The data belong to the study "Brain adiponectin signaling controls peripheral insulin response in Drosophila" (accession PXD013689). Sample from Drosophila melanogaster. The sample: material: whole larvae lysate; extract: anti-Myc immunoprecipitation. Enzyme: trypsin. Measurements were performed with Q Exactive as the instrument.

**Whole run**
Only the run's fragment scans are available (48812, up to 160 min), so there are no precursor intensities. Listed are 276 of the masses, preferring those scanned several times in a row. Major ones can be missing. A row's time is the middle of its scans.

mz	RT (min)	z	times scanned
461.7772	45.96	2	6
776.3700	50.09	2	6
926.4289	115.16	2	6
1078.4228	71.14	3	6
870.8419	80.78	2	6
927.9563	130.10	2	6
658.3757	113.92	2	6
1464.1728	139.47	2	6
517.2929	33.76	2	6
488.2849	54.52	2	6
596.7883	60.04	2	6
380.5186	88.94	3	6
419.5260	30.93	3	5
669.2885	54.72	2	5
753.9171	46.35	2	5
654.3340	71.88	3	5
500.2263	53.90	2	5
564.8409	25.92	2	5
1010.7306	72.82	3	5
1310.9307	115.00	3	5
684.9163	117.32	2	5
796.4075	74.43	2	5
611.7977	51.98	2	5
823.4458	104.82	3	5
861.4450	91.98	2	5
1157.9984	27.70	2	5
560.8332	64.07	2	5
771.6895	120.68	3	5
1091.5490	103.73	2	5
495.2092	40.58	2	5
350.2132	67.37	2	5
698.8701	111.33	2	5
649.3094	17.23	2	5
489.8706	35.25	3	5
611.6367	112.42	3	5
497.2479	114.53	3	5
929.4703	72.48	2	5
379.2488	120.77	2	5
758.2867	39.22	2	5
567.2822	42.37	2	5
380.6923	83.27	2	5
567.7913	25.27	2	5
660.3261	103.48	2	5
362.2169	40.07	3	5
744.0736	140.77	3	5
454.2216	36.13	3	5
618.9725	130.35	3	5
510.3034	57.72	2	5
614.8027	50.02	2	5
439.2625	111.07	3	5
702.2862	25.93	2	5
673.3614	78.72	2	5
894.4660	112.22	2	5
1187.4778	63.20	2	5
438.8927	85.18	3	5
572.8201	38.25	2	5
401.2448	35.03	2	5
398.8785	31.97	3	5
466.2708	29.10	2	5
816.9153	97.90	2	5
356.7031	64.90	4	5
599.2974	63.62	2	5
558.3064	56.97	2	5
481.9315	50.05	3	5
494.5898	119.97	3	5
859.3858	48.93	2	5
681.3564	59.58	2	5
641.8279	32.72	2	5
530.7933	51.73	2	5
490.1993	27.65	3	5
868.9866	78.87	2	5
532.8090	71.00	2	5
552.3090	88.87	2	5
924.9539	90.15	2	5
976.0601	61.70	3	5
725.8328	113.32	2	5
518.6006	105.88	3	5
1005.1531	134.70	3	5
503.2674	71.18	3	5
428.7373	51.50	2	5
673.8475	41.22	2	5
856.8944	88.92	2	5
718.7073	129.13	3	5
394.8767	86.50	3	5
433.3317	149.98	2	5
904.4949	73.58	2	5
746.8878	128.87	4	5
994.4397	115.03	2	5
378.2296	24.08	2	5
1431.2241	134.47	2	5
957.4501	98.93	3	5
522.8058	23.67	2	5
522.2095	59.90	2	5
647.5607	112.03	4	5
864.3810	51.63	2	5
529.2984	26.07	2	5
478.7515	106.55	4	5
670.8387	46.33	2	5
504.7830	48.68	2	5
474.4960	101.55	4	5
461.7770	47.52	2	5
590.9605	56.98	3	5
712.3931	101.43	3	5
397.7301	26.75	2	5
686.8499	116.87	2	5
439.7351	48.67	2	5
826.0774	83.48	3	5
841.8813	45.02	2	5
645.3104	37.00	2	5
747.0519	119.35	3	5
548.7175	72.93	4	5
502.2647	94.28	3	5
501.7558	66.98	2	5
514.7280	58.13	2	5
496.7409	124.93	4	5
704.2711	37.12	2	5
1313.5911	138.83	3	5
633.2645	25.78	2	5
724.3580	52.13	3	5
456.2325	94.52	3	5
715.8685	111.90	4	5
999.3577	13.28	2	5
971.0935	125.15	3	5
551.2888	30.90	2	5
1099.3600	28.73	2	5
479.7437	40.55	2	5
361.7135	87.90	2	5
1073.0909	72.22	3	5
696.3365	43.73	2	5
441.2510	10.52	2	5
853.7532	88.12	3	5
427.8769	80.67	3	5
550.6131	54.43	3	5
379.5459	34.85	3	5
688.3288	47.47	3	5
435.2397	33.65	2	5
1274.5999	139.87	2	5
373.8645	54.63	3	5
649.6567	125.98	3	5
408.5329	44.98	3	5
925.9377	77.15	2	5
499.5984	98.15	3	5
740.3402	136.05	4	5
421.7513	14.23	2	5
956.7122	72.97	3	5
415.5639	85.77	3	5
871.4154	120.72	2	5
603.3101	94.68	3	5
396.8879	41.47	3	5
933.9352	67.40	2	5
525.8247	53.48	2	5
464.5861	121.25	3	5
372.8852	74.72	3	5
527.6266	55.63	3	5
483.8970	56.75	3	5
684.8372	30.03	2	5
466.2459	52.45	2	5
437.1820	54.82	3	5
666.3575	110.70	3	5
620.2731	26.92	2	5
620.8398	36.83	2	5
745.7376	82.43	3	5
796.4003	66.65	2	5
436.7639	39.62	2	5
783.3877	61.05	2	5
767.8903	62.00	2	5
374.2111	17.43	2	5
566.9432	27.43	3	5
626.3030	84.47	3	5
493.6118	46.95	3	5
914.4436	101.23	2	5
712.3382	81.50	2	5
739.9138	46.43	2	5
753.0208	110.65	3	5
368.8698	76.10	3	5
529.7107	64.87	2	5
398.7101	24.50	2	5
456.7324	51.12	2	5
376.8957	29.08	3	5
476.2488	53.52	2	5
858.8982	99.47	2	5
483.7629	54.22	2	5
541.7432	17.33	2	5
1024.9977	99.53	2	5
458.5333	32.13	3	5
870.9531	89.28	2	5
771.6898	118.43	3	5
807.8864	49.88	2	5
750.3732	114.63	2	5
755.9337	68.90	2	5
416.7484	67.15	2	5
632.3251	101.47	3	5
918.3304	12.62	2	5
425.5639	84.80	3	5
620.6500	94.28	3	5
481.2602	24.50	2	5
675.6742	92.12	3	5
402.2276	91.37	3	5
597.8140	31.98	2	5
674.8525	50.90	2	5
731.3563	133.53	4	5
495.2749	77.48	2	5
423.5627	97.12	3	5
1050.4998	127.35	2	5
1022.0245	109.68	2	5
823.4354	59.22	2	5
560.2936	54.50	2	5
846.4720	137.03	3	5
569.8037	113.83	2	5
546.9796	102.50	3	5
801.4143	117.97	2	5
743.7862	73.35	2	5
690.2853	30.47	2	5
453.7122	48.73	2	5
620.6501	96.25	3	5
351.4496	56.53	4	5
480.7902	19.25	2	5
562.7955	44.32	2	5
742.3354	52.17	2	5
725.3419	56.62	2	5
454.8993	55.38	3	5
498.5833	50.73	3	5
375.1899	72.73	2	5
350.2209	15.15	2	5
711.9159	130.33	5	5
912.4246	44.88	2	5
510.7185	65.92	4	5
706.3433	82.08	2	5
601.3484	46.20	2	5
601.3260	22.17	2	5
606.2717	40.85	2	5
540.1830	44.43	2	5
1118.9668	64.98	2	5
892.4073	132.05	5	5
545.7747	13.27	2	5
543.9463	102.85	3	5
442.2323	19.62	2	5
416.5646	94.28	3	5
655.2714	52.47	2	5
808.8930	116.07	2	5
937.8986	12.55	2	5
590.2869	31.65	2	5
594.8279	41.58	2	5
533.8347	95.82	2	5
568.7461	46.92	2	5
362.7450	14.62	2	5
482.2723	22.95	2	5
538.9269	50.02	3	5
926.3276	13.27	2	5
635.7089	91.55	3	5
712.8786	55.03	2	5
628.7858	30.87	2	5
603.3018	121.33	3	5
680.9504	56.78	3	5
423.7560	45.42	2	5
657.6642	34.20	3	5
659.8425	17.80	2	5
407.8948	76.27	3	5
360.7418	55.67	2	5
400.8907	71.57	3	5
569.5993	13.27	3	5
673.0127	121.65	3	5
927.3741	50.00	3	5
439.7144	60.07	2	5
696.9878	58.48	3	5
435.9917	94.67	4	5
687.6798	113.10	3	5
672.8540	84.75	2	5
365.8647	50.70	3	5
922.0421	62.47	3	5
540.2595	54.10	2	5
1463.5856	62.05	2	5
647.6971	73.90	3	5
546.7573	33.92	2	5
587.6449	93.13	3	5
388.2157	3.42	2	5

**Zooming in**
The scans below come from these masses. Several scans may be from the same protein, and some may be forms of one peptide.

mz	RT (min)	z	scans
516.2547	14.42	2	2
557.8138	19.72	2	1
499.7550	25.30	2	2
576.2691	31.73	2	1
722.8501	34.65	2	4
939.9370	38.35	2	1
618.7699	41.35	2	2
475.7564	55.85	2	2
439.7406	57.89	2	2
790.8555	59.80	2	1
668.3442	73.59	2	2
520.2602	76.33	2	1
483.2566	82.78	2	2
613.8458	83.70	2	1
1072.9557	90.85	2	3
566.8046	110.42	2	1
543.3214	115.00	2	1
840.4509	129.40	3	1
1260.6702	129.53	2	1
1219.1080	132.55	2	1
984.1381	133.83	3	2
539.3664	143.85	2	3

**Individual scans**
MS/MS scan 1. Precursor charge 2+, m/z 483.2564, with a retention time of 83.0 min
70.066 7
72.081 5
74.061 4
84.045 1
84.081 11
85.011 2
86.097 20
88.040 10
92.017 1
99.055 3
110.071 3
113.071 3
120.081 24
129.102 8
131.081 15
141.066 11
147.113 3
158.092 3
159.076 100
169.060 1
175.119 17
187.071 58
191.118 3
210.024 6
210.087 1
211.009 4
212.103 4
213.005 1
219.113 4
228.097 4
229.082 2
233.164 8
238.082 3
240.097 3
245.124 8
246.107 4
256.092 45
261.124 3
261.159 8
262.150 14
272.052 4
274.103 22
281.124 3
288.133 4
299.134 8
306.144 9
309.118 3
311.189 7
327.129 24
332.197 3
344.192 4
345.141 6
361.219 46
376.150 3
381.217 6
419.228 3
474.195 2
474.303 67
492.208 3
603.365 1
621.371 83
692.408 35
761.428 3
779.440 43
Identified fragments:
72.081	imm. V
86.097	imm. L/I
88.040	a1
120.081	imm. F
158.092	y1-NH3
159.076	a2
169.060	b2-H2O
175.119	y1
187.071	b2
191.118	int. AF-CO
219.113	int. AF
233.164	int. FI-CO
245.124	y2-NH3
246.107	a3
256.092	b3-H2O
261.159	int. FI
262.150	y2
274.103	b3
288.133	int. SAF-H2O
306.144	int. SAF
311.189	y5^2
327.129	b4-H2O
332.197	int. AFI
344.192	y3-NH3
345.141	b4
361.219	y3
381.217	y7-H2O^2
419.228	int. SAFI
474.195	b5-H2O
474.303	y4
492.208	b5
603.365	y5-H2O
621.371	y5
692.408	y6
761.428	y7-H2O
779.440	y7
Putative peptide: DASAFIVSR [99%]
From: Glutactin (Glt, P33438)

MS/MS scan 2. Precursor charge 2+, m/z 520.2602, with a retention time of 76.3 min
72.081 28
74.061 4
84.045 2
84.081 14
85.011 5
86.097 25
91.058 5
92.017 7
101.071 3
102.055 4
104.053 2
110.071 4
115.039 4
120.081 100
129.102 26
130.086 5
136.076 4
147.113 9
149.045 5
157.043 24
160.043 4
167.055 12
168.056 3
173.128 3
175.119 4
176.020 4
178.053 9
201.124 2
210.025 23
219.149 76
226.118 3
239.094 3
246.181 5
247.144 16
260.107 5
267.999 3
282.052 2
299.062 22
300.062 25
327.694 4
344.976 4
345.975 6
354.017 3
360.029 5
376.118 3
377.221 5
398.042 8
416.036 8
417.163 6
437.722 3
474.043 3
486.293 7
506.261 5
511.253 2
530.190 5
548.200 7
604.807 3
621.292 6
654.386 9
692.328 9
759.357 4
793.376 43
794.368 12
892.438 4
Identified fragments:
72.081	imm. V
74.061	imm. T
84.045	imm. E-H2O
84.081	imm. K-NH3
102.055	imm. E
104.053	imm. M
120.081	imm. F
129.102	y1-H2O
130.086	y1-NH3
147.113	y1
173.128	int. VT-CO
201.124	int. VT
219.149	a2
246.181	y2
247.144	b2
376.118	int. DEM
377.221	y3
417.163	int. TADE
437.722	y8-H2O^2
506.261	y4
511.253	parent-H2O^2
621.292	y5
692.328	y6
793.376	y7
892.438	y8
Putative peptide: FVTADEMVK [99%]
From: Protein CDV3 homolog (CG3760, Q8MMC4)

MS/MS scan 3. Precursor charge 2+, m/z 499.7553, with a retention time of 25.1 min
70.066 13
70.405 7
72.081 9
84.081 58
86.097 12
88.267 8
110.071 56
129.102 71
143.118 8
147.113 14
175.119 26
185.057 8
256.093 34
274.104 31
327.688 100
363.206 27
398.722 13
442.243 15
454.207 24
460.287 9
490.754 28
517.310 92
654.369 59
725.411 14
Identified fragments:
86.097	imm. L/I
110.071	imm. H
175.119	y1
185.057	b2-H2O
256.093	b3-H2O
274.104	b3
327.688	y6^2
363.206	y7^2
398.722	y8^2
442.243	y9^2
460.287	y4
490.754	parent-H2O^2
517.310	y5
654.369	y6
725.411	y7
Putative peptide: DSAAHGLATR [99%]
From: Obelus (obe, Q9VF56)

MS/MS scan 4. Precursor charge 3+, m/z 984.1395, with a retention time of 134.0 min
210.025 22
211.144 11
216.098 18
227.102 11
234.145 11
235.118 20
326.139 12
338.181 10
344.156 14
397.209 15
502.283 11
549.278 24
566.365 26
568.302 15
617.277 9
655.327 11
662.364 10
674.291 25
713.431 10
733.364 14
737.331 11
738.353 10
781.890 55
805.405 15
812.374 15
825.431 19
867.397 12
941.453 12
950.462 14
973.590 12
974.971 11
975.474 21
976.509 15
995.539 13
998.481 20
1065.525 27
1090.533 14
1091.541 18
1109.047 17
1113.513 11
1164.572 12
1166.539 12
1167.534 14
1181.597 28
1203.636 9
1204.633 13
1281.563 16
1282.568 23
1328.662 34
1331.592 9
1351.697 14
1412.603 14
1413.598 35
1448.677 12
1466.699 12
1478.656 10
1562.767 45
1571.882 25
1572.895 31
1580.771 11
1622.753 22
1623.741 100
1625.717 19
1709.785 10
Identified fragments:
338.181	y2
344.156	int. QQS
549.278	y4
662.364	y5
733.364	y12^2
781.890	y13^2
825.431	y6
995.539	y8
1065.525	y18^2
1109.047	y19^2
1164.572	y10-NH3
1181.597	y10
1328.662	y11
1448.677	y12-NH3
1562.767	y13
1622.753	b14
Putative peptide: FTN(deam)NQQSPLELDPHFGEGIYLPNYR [40%] / FTNN(deam)QQSPLELDPHFGEGIYLPNYR [35%] / FTNNQQSPLELDPHFGEGIYLPNYR isolated at M+1 [5%]
From: Glutactin (Glt, P33438), if the peptide is right

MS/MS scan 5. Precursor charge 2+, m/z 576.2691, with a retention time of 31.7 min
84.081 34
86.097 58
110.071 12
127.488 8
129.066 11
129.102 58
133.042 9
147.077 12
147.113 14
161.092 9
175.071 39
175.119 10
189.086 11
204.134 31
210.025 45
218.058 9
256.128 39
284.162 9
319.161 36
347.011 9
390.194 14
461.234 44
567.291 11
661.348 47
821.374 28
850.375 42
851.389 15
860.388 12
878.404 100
Identified fragments:
84.081	imm. K-NH3
129.102	y1-H2O
133.042	imm. C(cam)
147.077	a2
147.113	y1
175.071	b2
204.134	y2
218.058	int. GC(cam)
256.128	b3-H2O
319.161	y3
390.194	y4
461.234	y5
661.348	y7
821.374	y8
860.388	y9-H2O
878.404	y9
Putative peptide: SSVGC(cam)TVAAN(deam)GK [99%]
From: LD47970p (anon-WO0172774.58, Q9VTZ7)

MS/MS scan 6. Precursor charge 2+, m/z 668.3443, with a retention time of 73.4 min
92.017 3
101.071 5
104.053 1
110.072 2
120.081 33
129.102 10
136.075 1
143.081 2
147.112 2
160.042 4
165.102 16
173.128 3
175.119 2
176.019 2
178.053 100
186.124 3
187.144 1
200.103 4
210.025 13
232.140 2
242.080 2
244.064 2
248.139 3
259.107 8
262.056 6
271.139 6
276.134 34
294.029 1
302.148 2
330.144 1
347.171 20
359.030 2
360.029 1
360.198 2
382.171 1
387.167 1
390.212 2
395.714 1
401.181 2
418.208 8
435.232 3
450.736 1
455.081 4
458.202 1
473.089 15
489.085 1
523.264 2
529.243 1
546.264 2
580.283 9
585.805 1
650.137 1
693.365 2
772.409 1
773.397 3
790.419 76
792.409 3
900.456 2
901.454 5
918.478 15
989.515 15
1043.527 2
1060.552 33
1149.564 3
Identified fragments:
101.071	imm. Q
120.081	imm. F
136.075	imm. Y
143.081	int. AA
175.119	y1
200.103	int. QA
232.140	y2
248.139	a2
259.107	b2-NH3
271.139	int. QAA
276.134	b2
330.144	b3-NH3
347.171	b3
360.198	y3
390.212	a4
395.714	y7^2
401.181	b4-NH3
418.208	b4
523.264	y4
529.243	b5-NH3
546.264	b5
580.283	y5
693.365	y6
773.397	y7-NH3
790.419	y7
901.454	y8-NH3
918.478	y8
989.515	y9
1043.527	y10-NH3
1060.552	y10
Putative peptide: FQAAQPIGYQGR [99%]
From: Glutactin (Glt, P33438)

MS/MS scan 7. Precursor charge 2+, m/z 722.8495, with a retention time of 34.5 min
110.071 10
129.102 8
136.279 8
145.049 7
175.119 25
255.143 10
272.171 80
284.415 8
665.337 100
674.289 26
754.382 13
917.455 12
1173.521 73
Identified fragments:
175.119	y1
255.143	y2-NH3
272.171	y2
665.337	y10^2
674.289	b5-NH3
754.382	y6
917.455	y7
1173.521	b9
Putative peptide: DQQRYPQQEPR [99%]
From: Glutactin (Glt, P33438)

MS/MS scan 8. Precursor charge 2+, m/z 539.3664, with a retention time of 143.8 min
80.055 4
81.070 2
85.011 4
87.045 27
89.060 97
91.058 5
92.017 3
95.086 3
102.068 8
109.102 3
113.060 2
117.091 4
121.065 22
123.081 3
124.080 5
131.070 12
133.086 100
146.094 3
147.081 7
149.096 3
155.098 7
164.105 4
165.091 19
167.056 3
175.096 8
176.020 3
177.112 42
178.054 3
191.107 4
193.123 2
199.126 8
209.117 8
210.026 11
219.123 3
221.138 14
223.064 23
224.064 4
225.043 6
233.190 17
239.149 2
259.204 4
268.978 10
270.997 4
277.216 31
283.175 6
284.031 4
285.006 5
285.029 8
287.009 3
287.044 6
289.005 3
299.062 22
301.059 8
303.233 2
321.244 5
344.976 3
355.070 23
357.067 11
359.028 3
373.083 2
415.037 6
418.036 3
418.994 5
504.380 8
Identified fragments: no ion series assigned
Putative peptide: no peptide assigned

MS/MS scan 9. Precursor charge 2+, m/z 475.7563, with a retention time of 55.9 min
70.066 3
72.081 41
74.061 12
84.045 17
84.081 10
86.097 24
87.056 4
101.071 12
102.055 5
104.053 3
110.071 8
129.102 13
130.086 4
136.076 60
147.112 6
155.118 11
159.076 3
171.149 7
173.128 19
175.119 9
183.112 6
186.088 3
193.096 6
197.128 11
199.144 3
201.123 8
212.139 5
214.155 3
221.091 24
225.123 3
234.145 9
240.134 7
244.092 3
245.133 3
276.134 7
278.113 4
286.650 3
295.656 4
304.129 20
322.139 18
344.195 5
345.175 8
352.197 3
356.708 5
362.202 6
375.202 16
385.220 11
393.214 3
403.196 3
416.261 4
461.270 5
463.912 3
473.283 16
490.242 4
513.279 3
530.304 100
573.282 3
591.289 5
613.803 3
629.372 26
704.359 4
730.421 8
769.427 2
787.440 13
Identified fragments:
72.081	imm. V
74.061	imm. T
86.097	imm. L/I
136.076	imm. Y
159.076	int. GT
173.128	int. TV-CO
175.119	y1
183.112	int. TV-H2O
193.096	a2
201.123	int. TV
221.091	b2
304.129	b3-H2O
322.139	b3
356.708	y8-H2O^2
385.220	y9-H2O^2
403.196	b4-H2O
416.261	y4
473.283	y5
513.279	y6-NH3
530.304	y6
629.372	y7
730.421	y8
769.427	y9-H2O
787.440	y9
Putative peptide: YGTVGGGLAR [99%]
From: Glutactin (Glt, P33438)

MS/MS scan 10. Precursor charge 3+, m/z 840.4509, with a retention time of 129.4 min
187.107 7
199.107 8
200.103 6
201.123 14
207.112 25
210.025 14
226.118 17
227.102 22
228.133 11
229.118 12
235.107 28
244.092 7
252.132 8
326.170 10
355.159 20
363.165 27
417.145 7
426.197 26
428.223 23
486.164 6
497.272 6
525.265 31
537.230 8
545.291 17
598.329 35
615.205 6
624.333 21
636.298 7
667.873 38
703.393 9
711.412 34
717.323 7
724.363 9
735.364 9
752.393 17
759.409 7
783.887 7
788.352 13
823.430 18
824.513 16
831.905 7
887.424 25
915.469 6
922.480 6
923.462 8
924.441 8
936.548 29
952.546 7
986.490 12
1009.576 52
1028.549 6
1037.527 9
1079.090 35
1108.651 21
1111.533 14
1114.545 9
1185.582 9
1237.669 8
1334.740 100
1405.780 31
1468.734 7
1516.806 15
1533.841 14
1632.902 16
Identified fragments:
199.107	int. PE-CO
200.103	int. AQ
201.123	int. IS
207.112	a2
226.118	int. QP
227.102	int. PE
228.133	int. VQ
229.118	int. EV
235.107	b2
326.170	int. PEV
355.159	int. PQE
363.165	b3
426.197	int. PQEA
428.223	y4
525.265	int. PQEAV
598.329	y6
624.333	int. PQEAVV
667.873	y13^2
703.393	y14^2
711.412	y7
717.323	b6
788.352	b7
824.513	y8
887.424	b8
952.546	y9
986.490	b9
1009.576	y10
1079.090	y21^2
1108.651	y11
1114.545	b10
1185.582	b11
1237.669	y12
1334.740	y13
1405.780	y14
1516.806	y15-NH3
1533.841	y15
1632.902	y16
Putative peptide: YAQPQEAVVQAPEVGQILGISGHK [99%]
From: Glutactin (Glt, P33438)

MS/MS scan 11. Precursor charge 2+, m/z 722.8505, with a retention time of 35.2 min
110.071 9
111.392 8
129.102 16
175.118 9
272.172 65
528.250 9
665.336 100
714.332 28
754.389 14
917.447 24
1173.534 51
The same precursor as scan 7. Shared peaks include scan 7's b9, y1, y2, y6, y7 and y10^2.
Identified fragments:
175.118	y1
272.172	y2
528.250	b4
665.336	y10^2
714.332	parent-NH3^2
754.389	y6
917.447	y7
1173.534	b9
Putative peptide: DQQRYPQQEPR [99%]
From: Glutactin (Glt, P33438)

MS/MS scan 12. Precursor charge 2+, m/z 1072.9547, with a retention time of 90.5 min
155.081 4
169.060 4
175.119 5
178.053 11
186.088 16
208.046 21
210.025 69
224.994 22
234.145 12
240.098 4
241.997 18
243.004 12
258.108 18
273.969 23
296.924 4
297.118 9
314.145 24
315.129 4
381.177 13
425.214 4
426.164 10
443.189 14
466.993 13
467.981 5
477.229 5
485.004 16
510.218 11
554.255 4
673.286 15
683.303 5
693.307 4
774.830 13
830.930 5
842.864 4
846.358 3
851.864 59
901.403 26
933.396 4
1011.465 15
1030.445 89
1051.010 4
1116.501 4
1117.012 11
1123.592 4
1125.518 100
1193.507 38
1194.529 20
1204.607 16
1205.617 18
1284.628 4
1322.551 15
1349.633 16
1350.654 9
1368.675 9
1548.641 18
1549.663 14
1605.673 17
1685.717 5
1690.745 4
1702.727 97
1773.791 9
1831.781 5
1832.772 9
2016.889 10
Identified fragments:
155.081	int. PG
169.060	b2-NH3
175.119	y1
186.088	b2
240.098	int. QE-H2O
258.108	int. QE
297.118	b3-NH3
314.145	b3
381.177	int. EPGP
425.214	y3
426.164	b4-NH3
443.189	b4
510.218	int. PGPEE
554.255	y4
673.286	int. PGPEEY
683.303	y5
774.830	y12^2
842.864	y14-H2O^2
846.358	y6
851.864	y14^2
933.396	y7
1030.445	y8
1193.507	y9
1322.551	y10
1548.641	y12
1605.673	y13
1685.717	y14-NH3
1702.727	y14
1831.781	y15
1832.772	y15 iso1
Putative peptide: GQQEPGPEEYPSYEEYSR [99%]
From: Glutactin (Glt, P33438)

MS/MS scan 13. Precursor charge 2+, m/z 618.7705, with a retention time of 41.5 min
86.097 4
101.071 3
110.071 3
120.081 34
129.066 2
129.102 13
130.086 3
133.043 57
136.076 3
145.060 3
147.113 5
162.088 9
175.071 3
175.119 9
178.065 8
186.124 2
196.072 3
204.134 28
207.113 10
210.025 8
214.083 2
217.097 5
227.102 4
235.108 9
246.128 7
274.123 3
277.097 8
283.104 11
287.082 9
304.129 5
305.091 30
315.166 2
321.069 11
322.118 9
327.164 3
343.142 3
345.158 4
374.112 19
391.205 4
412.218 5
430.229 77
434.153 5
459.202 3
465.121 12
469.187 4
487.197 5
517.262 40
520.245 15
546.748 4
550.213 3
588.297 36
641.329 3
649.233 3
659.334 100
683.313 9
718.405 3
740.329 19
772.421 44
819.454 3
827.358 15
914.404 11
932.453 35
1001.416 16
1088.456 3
Identified fragments:
86.097	imm. L/I
129.102	y1-H2O
130.086	y1-NH3
133.043	imm. C(cam)
145.060	b2
147.113	y1
186.124	y2-H2O
204.134	y2
227.102	int. PE
246.128	int. C(cam)I-CO
274.123	int. C(cam)I
277.097	a3
287.082	b3-H2O
305.091	b3
315.166	y3-H2O
321.069	int. C(cam)C(cam)
327.164	int. AASP
345.158	int. C(cam)IA
412.218	y4-H2O
430.229	y4
434.153	int. C(cam)C(cam)I
465.121	b4
517.262	y5
546.748	y10^2
588.297	y6
641.329	y7-H2O
659.334	y7
772.421	y8
932.453	y9
Putative peptide: SGC(cam)C(cam)IAASPEGK [99%]
From: LD47970p (anon-WO0172774.58, Q9VTZ7)

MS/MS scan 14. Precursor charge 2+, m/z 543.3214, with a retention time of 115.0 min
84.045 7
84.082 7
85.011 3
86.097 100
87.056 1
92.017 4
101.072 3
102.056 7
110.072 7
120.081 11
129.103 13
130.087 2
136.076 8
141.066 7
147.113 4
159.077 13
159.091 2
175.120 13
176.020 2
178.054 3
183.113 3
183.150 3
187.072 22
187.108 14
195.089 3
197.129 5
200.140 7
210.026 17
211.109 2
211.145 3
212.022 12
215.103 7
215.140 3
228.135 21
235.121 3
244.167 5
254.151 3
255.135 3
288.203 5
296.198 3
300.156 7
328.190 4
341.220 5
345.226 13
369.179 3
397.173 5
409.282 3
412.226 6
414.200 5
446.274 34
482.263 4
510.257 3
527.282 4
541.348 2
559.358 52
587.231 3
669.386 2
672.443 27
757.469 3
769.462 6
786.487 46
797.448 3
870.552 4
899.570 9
Identified fragments:
84.045	imm. E-H2O
86.097	imm. L/I
87.056	imm. N
102.056	imm. E
159.077	a2
175.120	y1
187.072	b2
197.129	int. LT-H2O
200.140	int. IN-CO
215.140	int. LT
228.135	int. IN
288.203	y2
300.156	b3
341.220	int. INL
345.226	y3
397.173	b4-NH3
414.200	b4
446.274	y4
510.257	b5-NH3
527.282	b5
541.348	y5-H2O
559.358	y5
672.443	y6
769.462	y7-NH3
786.487	y7
899.570	y8
Putative peptide: GEINLLTGIR [99%]
From: 26S proteasome non-ATPase regulatory subunit 4 (Rpn10, P55035)

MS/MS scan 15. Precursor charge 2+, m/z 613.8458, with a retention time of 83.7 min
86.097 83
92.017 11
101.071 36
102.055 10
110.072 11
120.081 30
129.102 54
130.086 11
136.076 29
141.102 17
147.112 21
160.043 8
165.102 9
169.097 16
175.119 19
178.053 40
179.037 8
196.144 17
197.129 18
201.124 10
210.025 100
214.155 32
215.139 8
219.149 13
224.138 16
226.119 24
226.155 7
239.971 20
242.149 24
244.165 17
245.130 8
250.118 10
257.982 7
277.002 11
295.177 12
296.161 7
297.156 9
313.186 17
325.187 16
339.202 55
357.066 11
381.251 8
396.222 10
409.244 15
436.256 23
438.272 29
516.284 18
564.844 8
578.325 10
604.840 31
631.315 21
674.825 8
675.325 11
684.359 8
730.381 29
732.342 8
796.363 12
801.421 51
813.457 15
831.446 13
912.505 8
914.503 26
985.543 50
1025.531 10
Identified fragments:
86.097	imm. L/I
101.071	a1
175.119	y1
214.155	a2
224.138	b2-H2O
242.149	b2
295.177	b3-H2O
296.161	b3-NH3
313.186	b3
409.244	b4-NH3
516.284	y4
604.840	parent-H2O^2
631.315	y5
730.381	y6
801.421	y7
914.503	y8
985.543	y9
Putative peptide: QLALAVDQVNR [99%]
From: Oxysterol-binding protein (Orp8, A0A0B4JCZ0)

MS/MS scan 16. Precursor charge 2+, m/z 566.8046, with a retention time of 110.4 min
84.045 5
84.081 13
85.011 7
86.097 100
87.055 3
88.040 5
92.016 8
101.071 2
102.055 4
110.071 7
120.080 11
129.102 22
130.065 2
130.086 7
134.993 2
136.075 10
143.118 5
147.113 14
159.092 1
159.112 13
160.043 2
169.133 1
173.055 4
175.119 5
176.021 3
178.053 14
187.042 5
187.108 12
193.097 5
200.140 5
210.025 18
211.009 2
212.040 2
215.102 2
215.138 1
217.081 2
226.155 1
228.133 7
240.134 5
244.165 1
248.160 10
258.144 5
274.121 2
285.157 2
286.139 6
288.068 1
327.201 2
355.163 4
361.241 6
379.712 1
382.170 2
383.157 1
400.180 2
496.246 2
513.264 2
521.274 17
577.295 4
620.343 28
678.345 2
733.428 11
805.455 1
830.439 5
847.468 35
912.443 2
Identified fragments:
84.081	imm. K-NH3
86.097	imm. L/I
87.055	imm. N
88.040	a1
129.102	y1-H2O
130.086	y1-NH3
147.113	y1
173.055	b2
200.140	int. IN-CO
215.138	int. LT
228.133	int. IN
248.160	y2
258.144	a3
274.121	int. C(cam)L
285.157	int. GIN
286.139	b3
327.201	int. NLV
361.241	y3
382.170	b4-H2O
383.157	b4-NH3
400.180	b4
513.264	b5
521.274	y4
620.343	y5
733.428	y6
830.439	y7-NH3
847.468	y7
Putative peptide: DGINLVC(cam)LTK [99%]
From: 26S proteasome non-ATPase regulatory subunit 4 (Rpn10, P55035)

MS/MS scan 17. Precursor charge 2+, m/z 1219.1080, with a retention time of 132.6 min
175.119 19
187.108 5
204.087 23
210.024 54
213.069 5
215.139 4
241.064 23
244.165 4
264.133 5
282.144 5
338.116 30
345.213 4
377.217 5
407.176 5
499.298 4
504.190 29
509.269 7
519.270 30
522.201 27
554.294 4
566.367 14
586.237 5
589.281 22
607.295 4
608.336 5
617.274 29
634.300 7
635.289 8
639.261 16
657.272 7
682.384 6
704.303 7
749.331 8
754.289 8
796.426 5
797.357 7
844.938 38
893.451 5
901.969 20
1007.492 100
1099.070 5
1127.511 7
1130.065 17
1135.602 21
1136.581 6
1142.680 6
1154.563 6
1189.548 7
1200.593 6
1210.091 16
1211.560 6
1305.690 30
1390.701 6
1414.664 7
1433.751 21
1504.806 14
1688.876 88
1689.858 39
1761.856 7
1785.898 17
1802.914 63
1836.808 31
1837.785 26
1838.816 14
Identified fragments:
175.119	y1
213.069	a2
241.064	b2
264.133	int. PPS-H2O
282.144	int. PPS
338.116	b3
504.190	b5-H2O
509.269	int. PPSIN
519.270	y4
522.201	b5
554.294	int. PSAQGL
617.274	b6-H2O
634.300	y5
635.289	b6
749.331	b7
796.426	y14^2
797.357	y6
844.938	y15^2
893.451	b17-H2O^2
901.969	y16^2
1007.492	y8
1099.070	y20^2
1135.602	y9
1189.548	b12
1210.091	parent-H2O^2
1305.690	y11
1433.751	y12
1504.806	y13
1688.876	y15
1785.898	b17-H2O
1802.914	y16
Putative peptide: C(pyrocam)PPPSINPSAQGLKPLYDC(cam)LAR [75%]
From: Glutactin (Glt, P33438), if the peptide is right

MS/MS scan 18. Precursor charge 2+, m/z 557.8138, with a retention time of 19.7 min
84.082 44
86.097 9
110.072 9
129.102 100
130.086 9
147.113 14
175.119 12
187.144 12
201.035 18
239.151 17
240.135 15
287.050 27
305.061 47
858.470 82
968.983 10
Identified fragments: no ion series assigned
Putative peptide: none found

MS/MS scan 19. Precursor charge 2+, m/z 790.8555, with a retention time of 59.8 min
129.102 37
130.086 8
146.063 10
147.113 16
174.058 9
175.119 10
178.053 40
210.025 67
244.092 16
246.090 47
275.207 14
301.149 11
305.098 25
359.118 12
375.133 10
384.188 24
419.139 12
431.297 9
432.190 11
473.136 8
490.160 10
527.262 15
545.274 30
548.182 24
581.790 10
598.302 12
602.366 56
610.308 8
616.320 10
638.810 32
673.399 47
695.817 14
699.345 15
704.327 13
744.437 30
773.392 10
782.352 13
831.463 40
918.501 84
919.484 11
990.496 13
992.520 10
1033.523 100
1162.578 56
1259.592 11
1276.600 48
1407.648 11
Identified fragments:
129.102	y1-H2O
130.086	y1-NH3
146.063	a1
147.113	y1
174.058	b1
244.092	int. NE
246.090	int. MN
275.207	y2
305.098	b2
359.118	int. NED
375.133	int. MNE
419.139	b3
431.297	y4
490.160	int. MNED
548.182	b4
581.790	y13^2
602.366	y7
638.810	y14^2
673.399	y8
695.817	y15-NH3^2
704.327	y15^2
744.437	y9
782.352	parent-NH3^2
831.463	y10
918.501	y11
1033.523	y12
1162.578	y13
1259.592	y14-NH3
1276.600	y14
1407.648	y15
Putative peptide: (ac)-MMNEDSSAAGGGGVKK [99%]
From: Uncharacterized protein, isoform C (Rer1, A0A140SRF8)

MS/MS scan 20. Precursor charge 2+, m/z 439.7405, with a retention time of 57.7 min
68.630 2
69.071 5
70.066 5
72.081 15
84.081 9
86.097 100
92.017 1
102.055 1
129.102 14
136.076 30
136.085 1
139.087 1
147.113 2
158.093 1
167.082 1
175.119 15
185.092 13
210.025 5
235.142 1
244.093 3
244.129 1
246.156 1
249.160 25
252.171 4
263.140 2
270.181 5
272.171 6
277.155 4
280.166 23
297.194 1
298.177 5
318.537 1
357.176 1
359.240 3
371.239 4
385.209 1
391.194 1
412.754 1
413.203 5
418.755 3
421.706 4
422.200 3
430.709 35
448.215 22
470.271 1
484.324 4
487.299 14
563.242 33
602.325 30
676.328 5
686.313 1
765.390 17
Identified fragments:
86.097	imm. L/I
136.076	imm. Y
158.093	y1-NH3
175.119	y1
244.093	int. DQ
246.156	y2
249.160	a2
277.155	b2
357.176	int. DQL
359.240	y3
470.271	y4-NH3
487.299	y4
602.325	y5
765.390	y6
Putative peptide: IYDQLAR [99%]
From: Glutactin (Glt, P33438)

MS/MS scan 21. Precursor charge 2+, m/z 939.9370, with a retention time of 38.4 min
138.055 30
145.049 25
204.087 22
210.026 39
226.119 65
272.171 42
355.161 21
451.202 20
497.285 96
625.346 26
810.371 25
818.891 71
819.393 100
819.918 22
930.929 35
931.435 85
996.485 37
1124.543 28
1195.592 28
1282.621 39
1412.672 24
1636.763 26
Identified fragments:
226.119	int. PQ
272.171	y2
355.161	int. PQE
451.202	b4-NH3
497.285	y4
625.346	y5
810.371	y14-NH3^2
818.891	y14^2
819.393	y14^2 iso1
930.929	parent-H2O^2
931.435	parent-NH3^2
996.485	y8
1124.543	y9
1195.592	y10
1282.621	y11
1636.763	y14
Putative peptide: QNPQESAQNQEQPQPR [99%]
From: LD40944p (anon-WO0140519.201, Q7K4G8)

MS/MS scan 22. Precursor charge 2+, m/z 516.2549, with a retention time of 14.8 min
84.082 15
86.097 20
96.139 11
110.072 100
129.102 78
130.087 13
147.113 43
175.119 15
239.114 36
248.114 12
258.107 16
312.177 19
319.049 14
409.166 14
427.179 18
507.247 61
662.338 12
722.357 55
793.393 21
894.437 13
Identified fragments:
110.072	imm. H
175.119	y1
239.114	b2
312.177	y2
507.247	parent-H2O^2
722.357	y6
793.393	y7
894.437	y8
Putative peptide: HTAPPSEHR [99%]
From: Glutactin (Glt, P33438)

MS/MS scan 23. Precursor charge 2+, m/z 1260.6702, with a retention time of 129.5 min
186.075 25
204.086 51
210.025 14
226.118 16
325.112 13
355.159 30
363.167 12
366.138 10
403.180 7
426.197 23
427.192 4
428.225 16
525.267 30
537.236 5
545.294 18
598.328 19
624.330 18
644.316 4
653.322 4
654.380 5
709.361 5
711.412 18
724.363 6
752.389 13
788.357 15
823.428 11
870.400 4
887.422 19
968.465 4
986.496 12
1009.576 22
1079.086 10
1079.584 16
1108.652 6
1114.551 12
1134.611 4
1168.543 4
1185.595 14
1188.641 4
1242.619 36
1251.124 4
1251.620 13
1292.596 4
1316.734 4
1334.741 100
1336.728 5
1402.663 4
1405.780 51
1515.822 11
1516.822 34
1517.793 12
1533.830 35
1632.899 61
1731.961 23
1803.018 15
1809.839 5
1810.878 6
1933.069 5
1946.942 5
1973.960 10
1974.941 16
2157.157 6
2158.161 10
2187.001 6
Identified fragments:
226.118	int. QP
355.159	int. PQE
363.167	b3
426.197	int. PQEA
428.225	y4
525.267	int. PQEAV
598.328	y6
624.330	int. PQEAVV
711.412	y7
788.357	b7
870.400	b8-NH3
887.422	b8
986.496	b9
1009.576	y10
1079.086	y21^2
1079.584	y21^2 iso1
1108.652	y11
1114.551	b10
1134.611	y22-NH3^2
1168.543	b11-NH3
1185.595	b11
1316.734	y13-H2O
1334.741	y13
1405.780	y14
1515.822	y15-H2O
1516.822	y15-NH3
1533.830	y15
1632.899	y16
1731.961	y17
1803.018	y18
2157.157	y21
2158.161	y21 iso1
Putative peptide: YAQPQEAVVQAPEVGQILGISGHK isolated at M+1 [99%]
From: Glutactin (Glt, P33438)

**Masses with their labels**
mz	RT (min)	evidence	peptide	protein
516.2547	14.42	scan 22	HTAPPSEHR	Glt
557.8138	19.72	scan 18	unassigned	-
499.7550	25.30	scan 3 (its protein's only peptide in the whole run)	DSAAHGLATR	obe (rests on one peptide)
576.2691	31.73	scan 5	SSVGC(cam)TVAAN(deam)GK	LD47970p (Q9VTZ7)
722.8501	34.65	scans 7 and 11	DQQRYPQQEPR	Glt
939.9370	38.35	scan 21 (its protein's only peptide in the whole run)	QNPQESAQNQEQPQPR	LD40944p (Q7K4G8) (rests on one peptide)
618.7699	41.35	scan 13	SGC(cam)C(cam)IAASPEGK	LD47970p (Q9VTZ7)
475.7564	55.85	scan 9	YGTVGGGLAR	Glt
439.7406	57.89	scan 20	IYDQLAR	Glt
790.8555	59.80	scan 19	(ac)-MMNEDSSAAGGGGVKK	Rer1
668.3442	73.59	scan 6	FQAAQPIGYQGR	Glt
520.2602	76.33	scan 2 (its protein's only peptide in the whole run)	FVTADEMVK	CG3760 (rests on one peptide)
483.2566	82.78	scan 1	DASAFIVSR	Glt
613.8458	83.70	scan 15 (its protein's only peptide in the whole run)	QLALAVDQVNR	Orp8 (rests on one peptide)
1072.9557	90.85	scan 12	GQQEPGPEEYPSYEEYSR	Glt
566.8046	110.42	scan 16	DGINLVC(cam)LTK	Rpn10
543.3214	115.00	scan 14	GEINLLTGIR	Rpn10
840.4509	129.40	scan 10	YAQPQEAVVQAPEVGQILGISGHK	Glt
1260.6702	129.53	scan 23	YAQPQEAVVQAPEVGQILGISGHK isolated at M+1	Glt
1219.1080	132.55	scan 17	C(pyrocam)PPPSINPSAQGLKPLYDC(cam)LAR (uncertain)	Glt, if the peptide is right
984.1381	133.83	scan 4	FTN(deam)NQQSPLELDPHFGEGIYLPNYR (only a guess)	Glt, if the peptide is right
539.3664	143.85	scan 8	unassigned	-

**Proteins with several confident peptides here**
- Scans 1, 6, 7, 9, 10, 11, 12, 20, 22 and 23: 8 peptides of Glutactin (Glt, P33438). These scans cover residues 54-77, 92-113, 382-397, 413-421, 671-681 and 853-870 of its 1026 residues. Scans 4 and 17 may belong here too.
- Scans 5 and 13: 2 peptides of LD47970p (anon-WO0172774.58, Q9VTZ7). These scans cover residues 238-249 and 306-317 of its 509 residues.
- Scans 14 and 16: 2 peptides of 26S proteasome non-ATPase regulatory subunit 4 (Rpn10, P55035). These scans cover residues 31-40 and 82-91 of its 396 residues.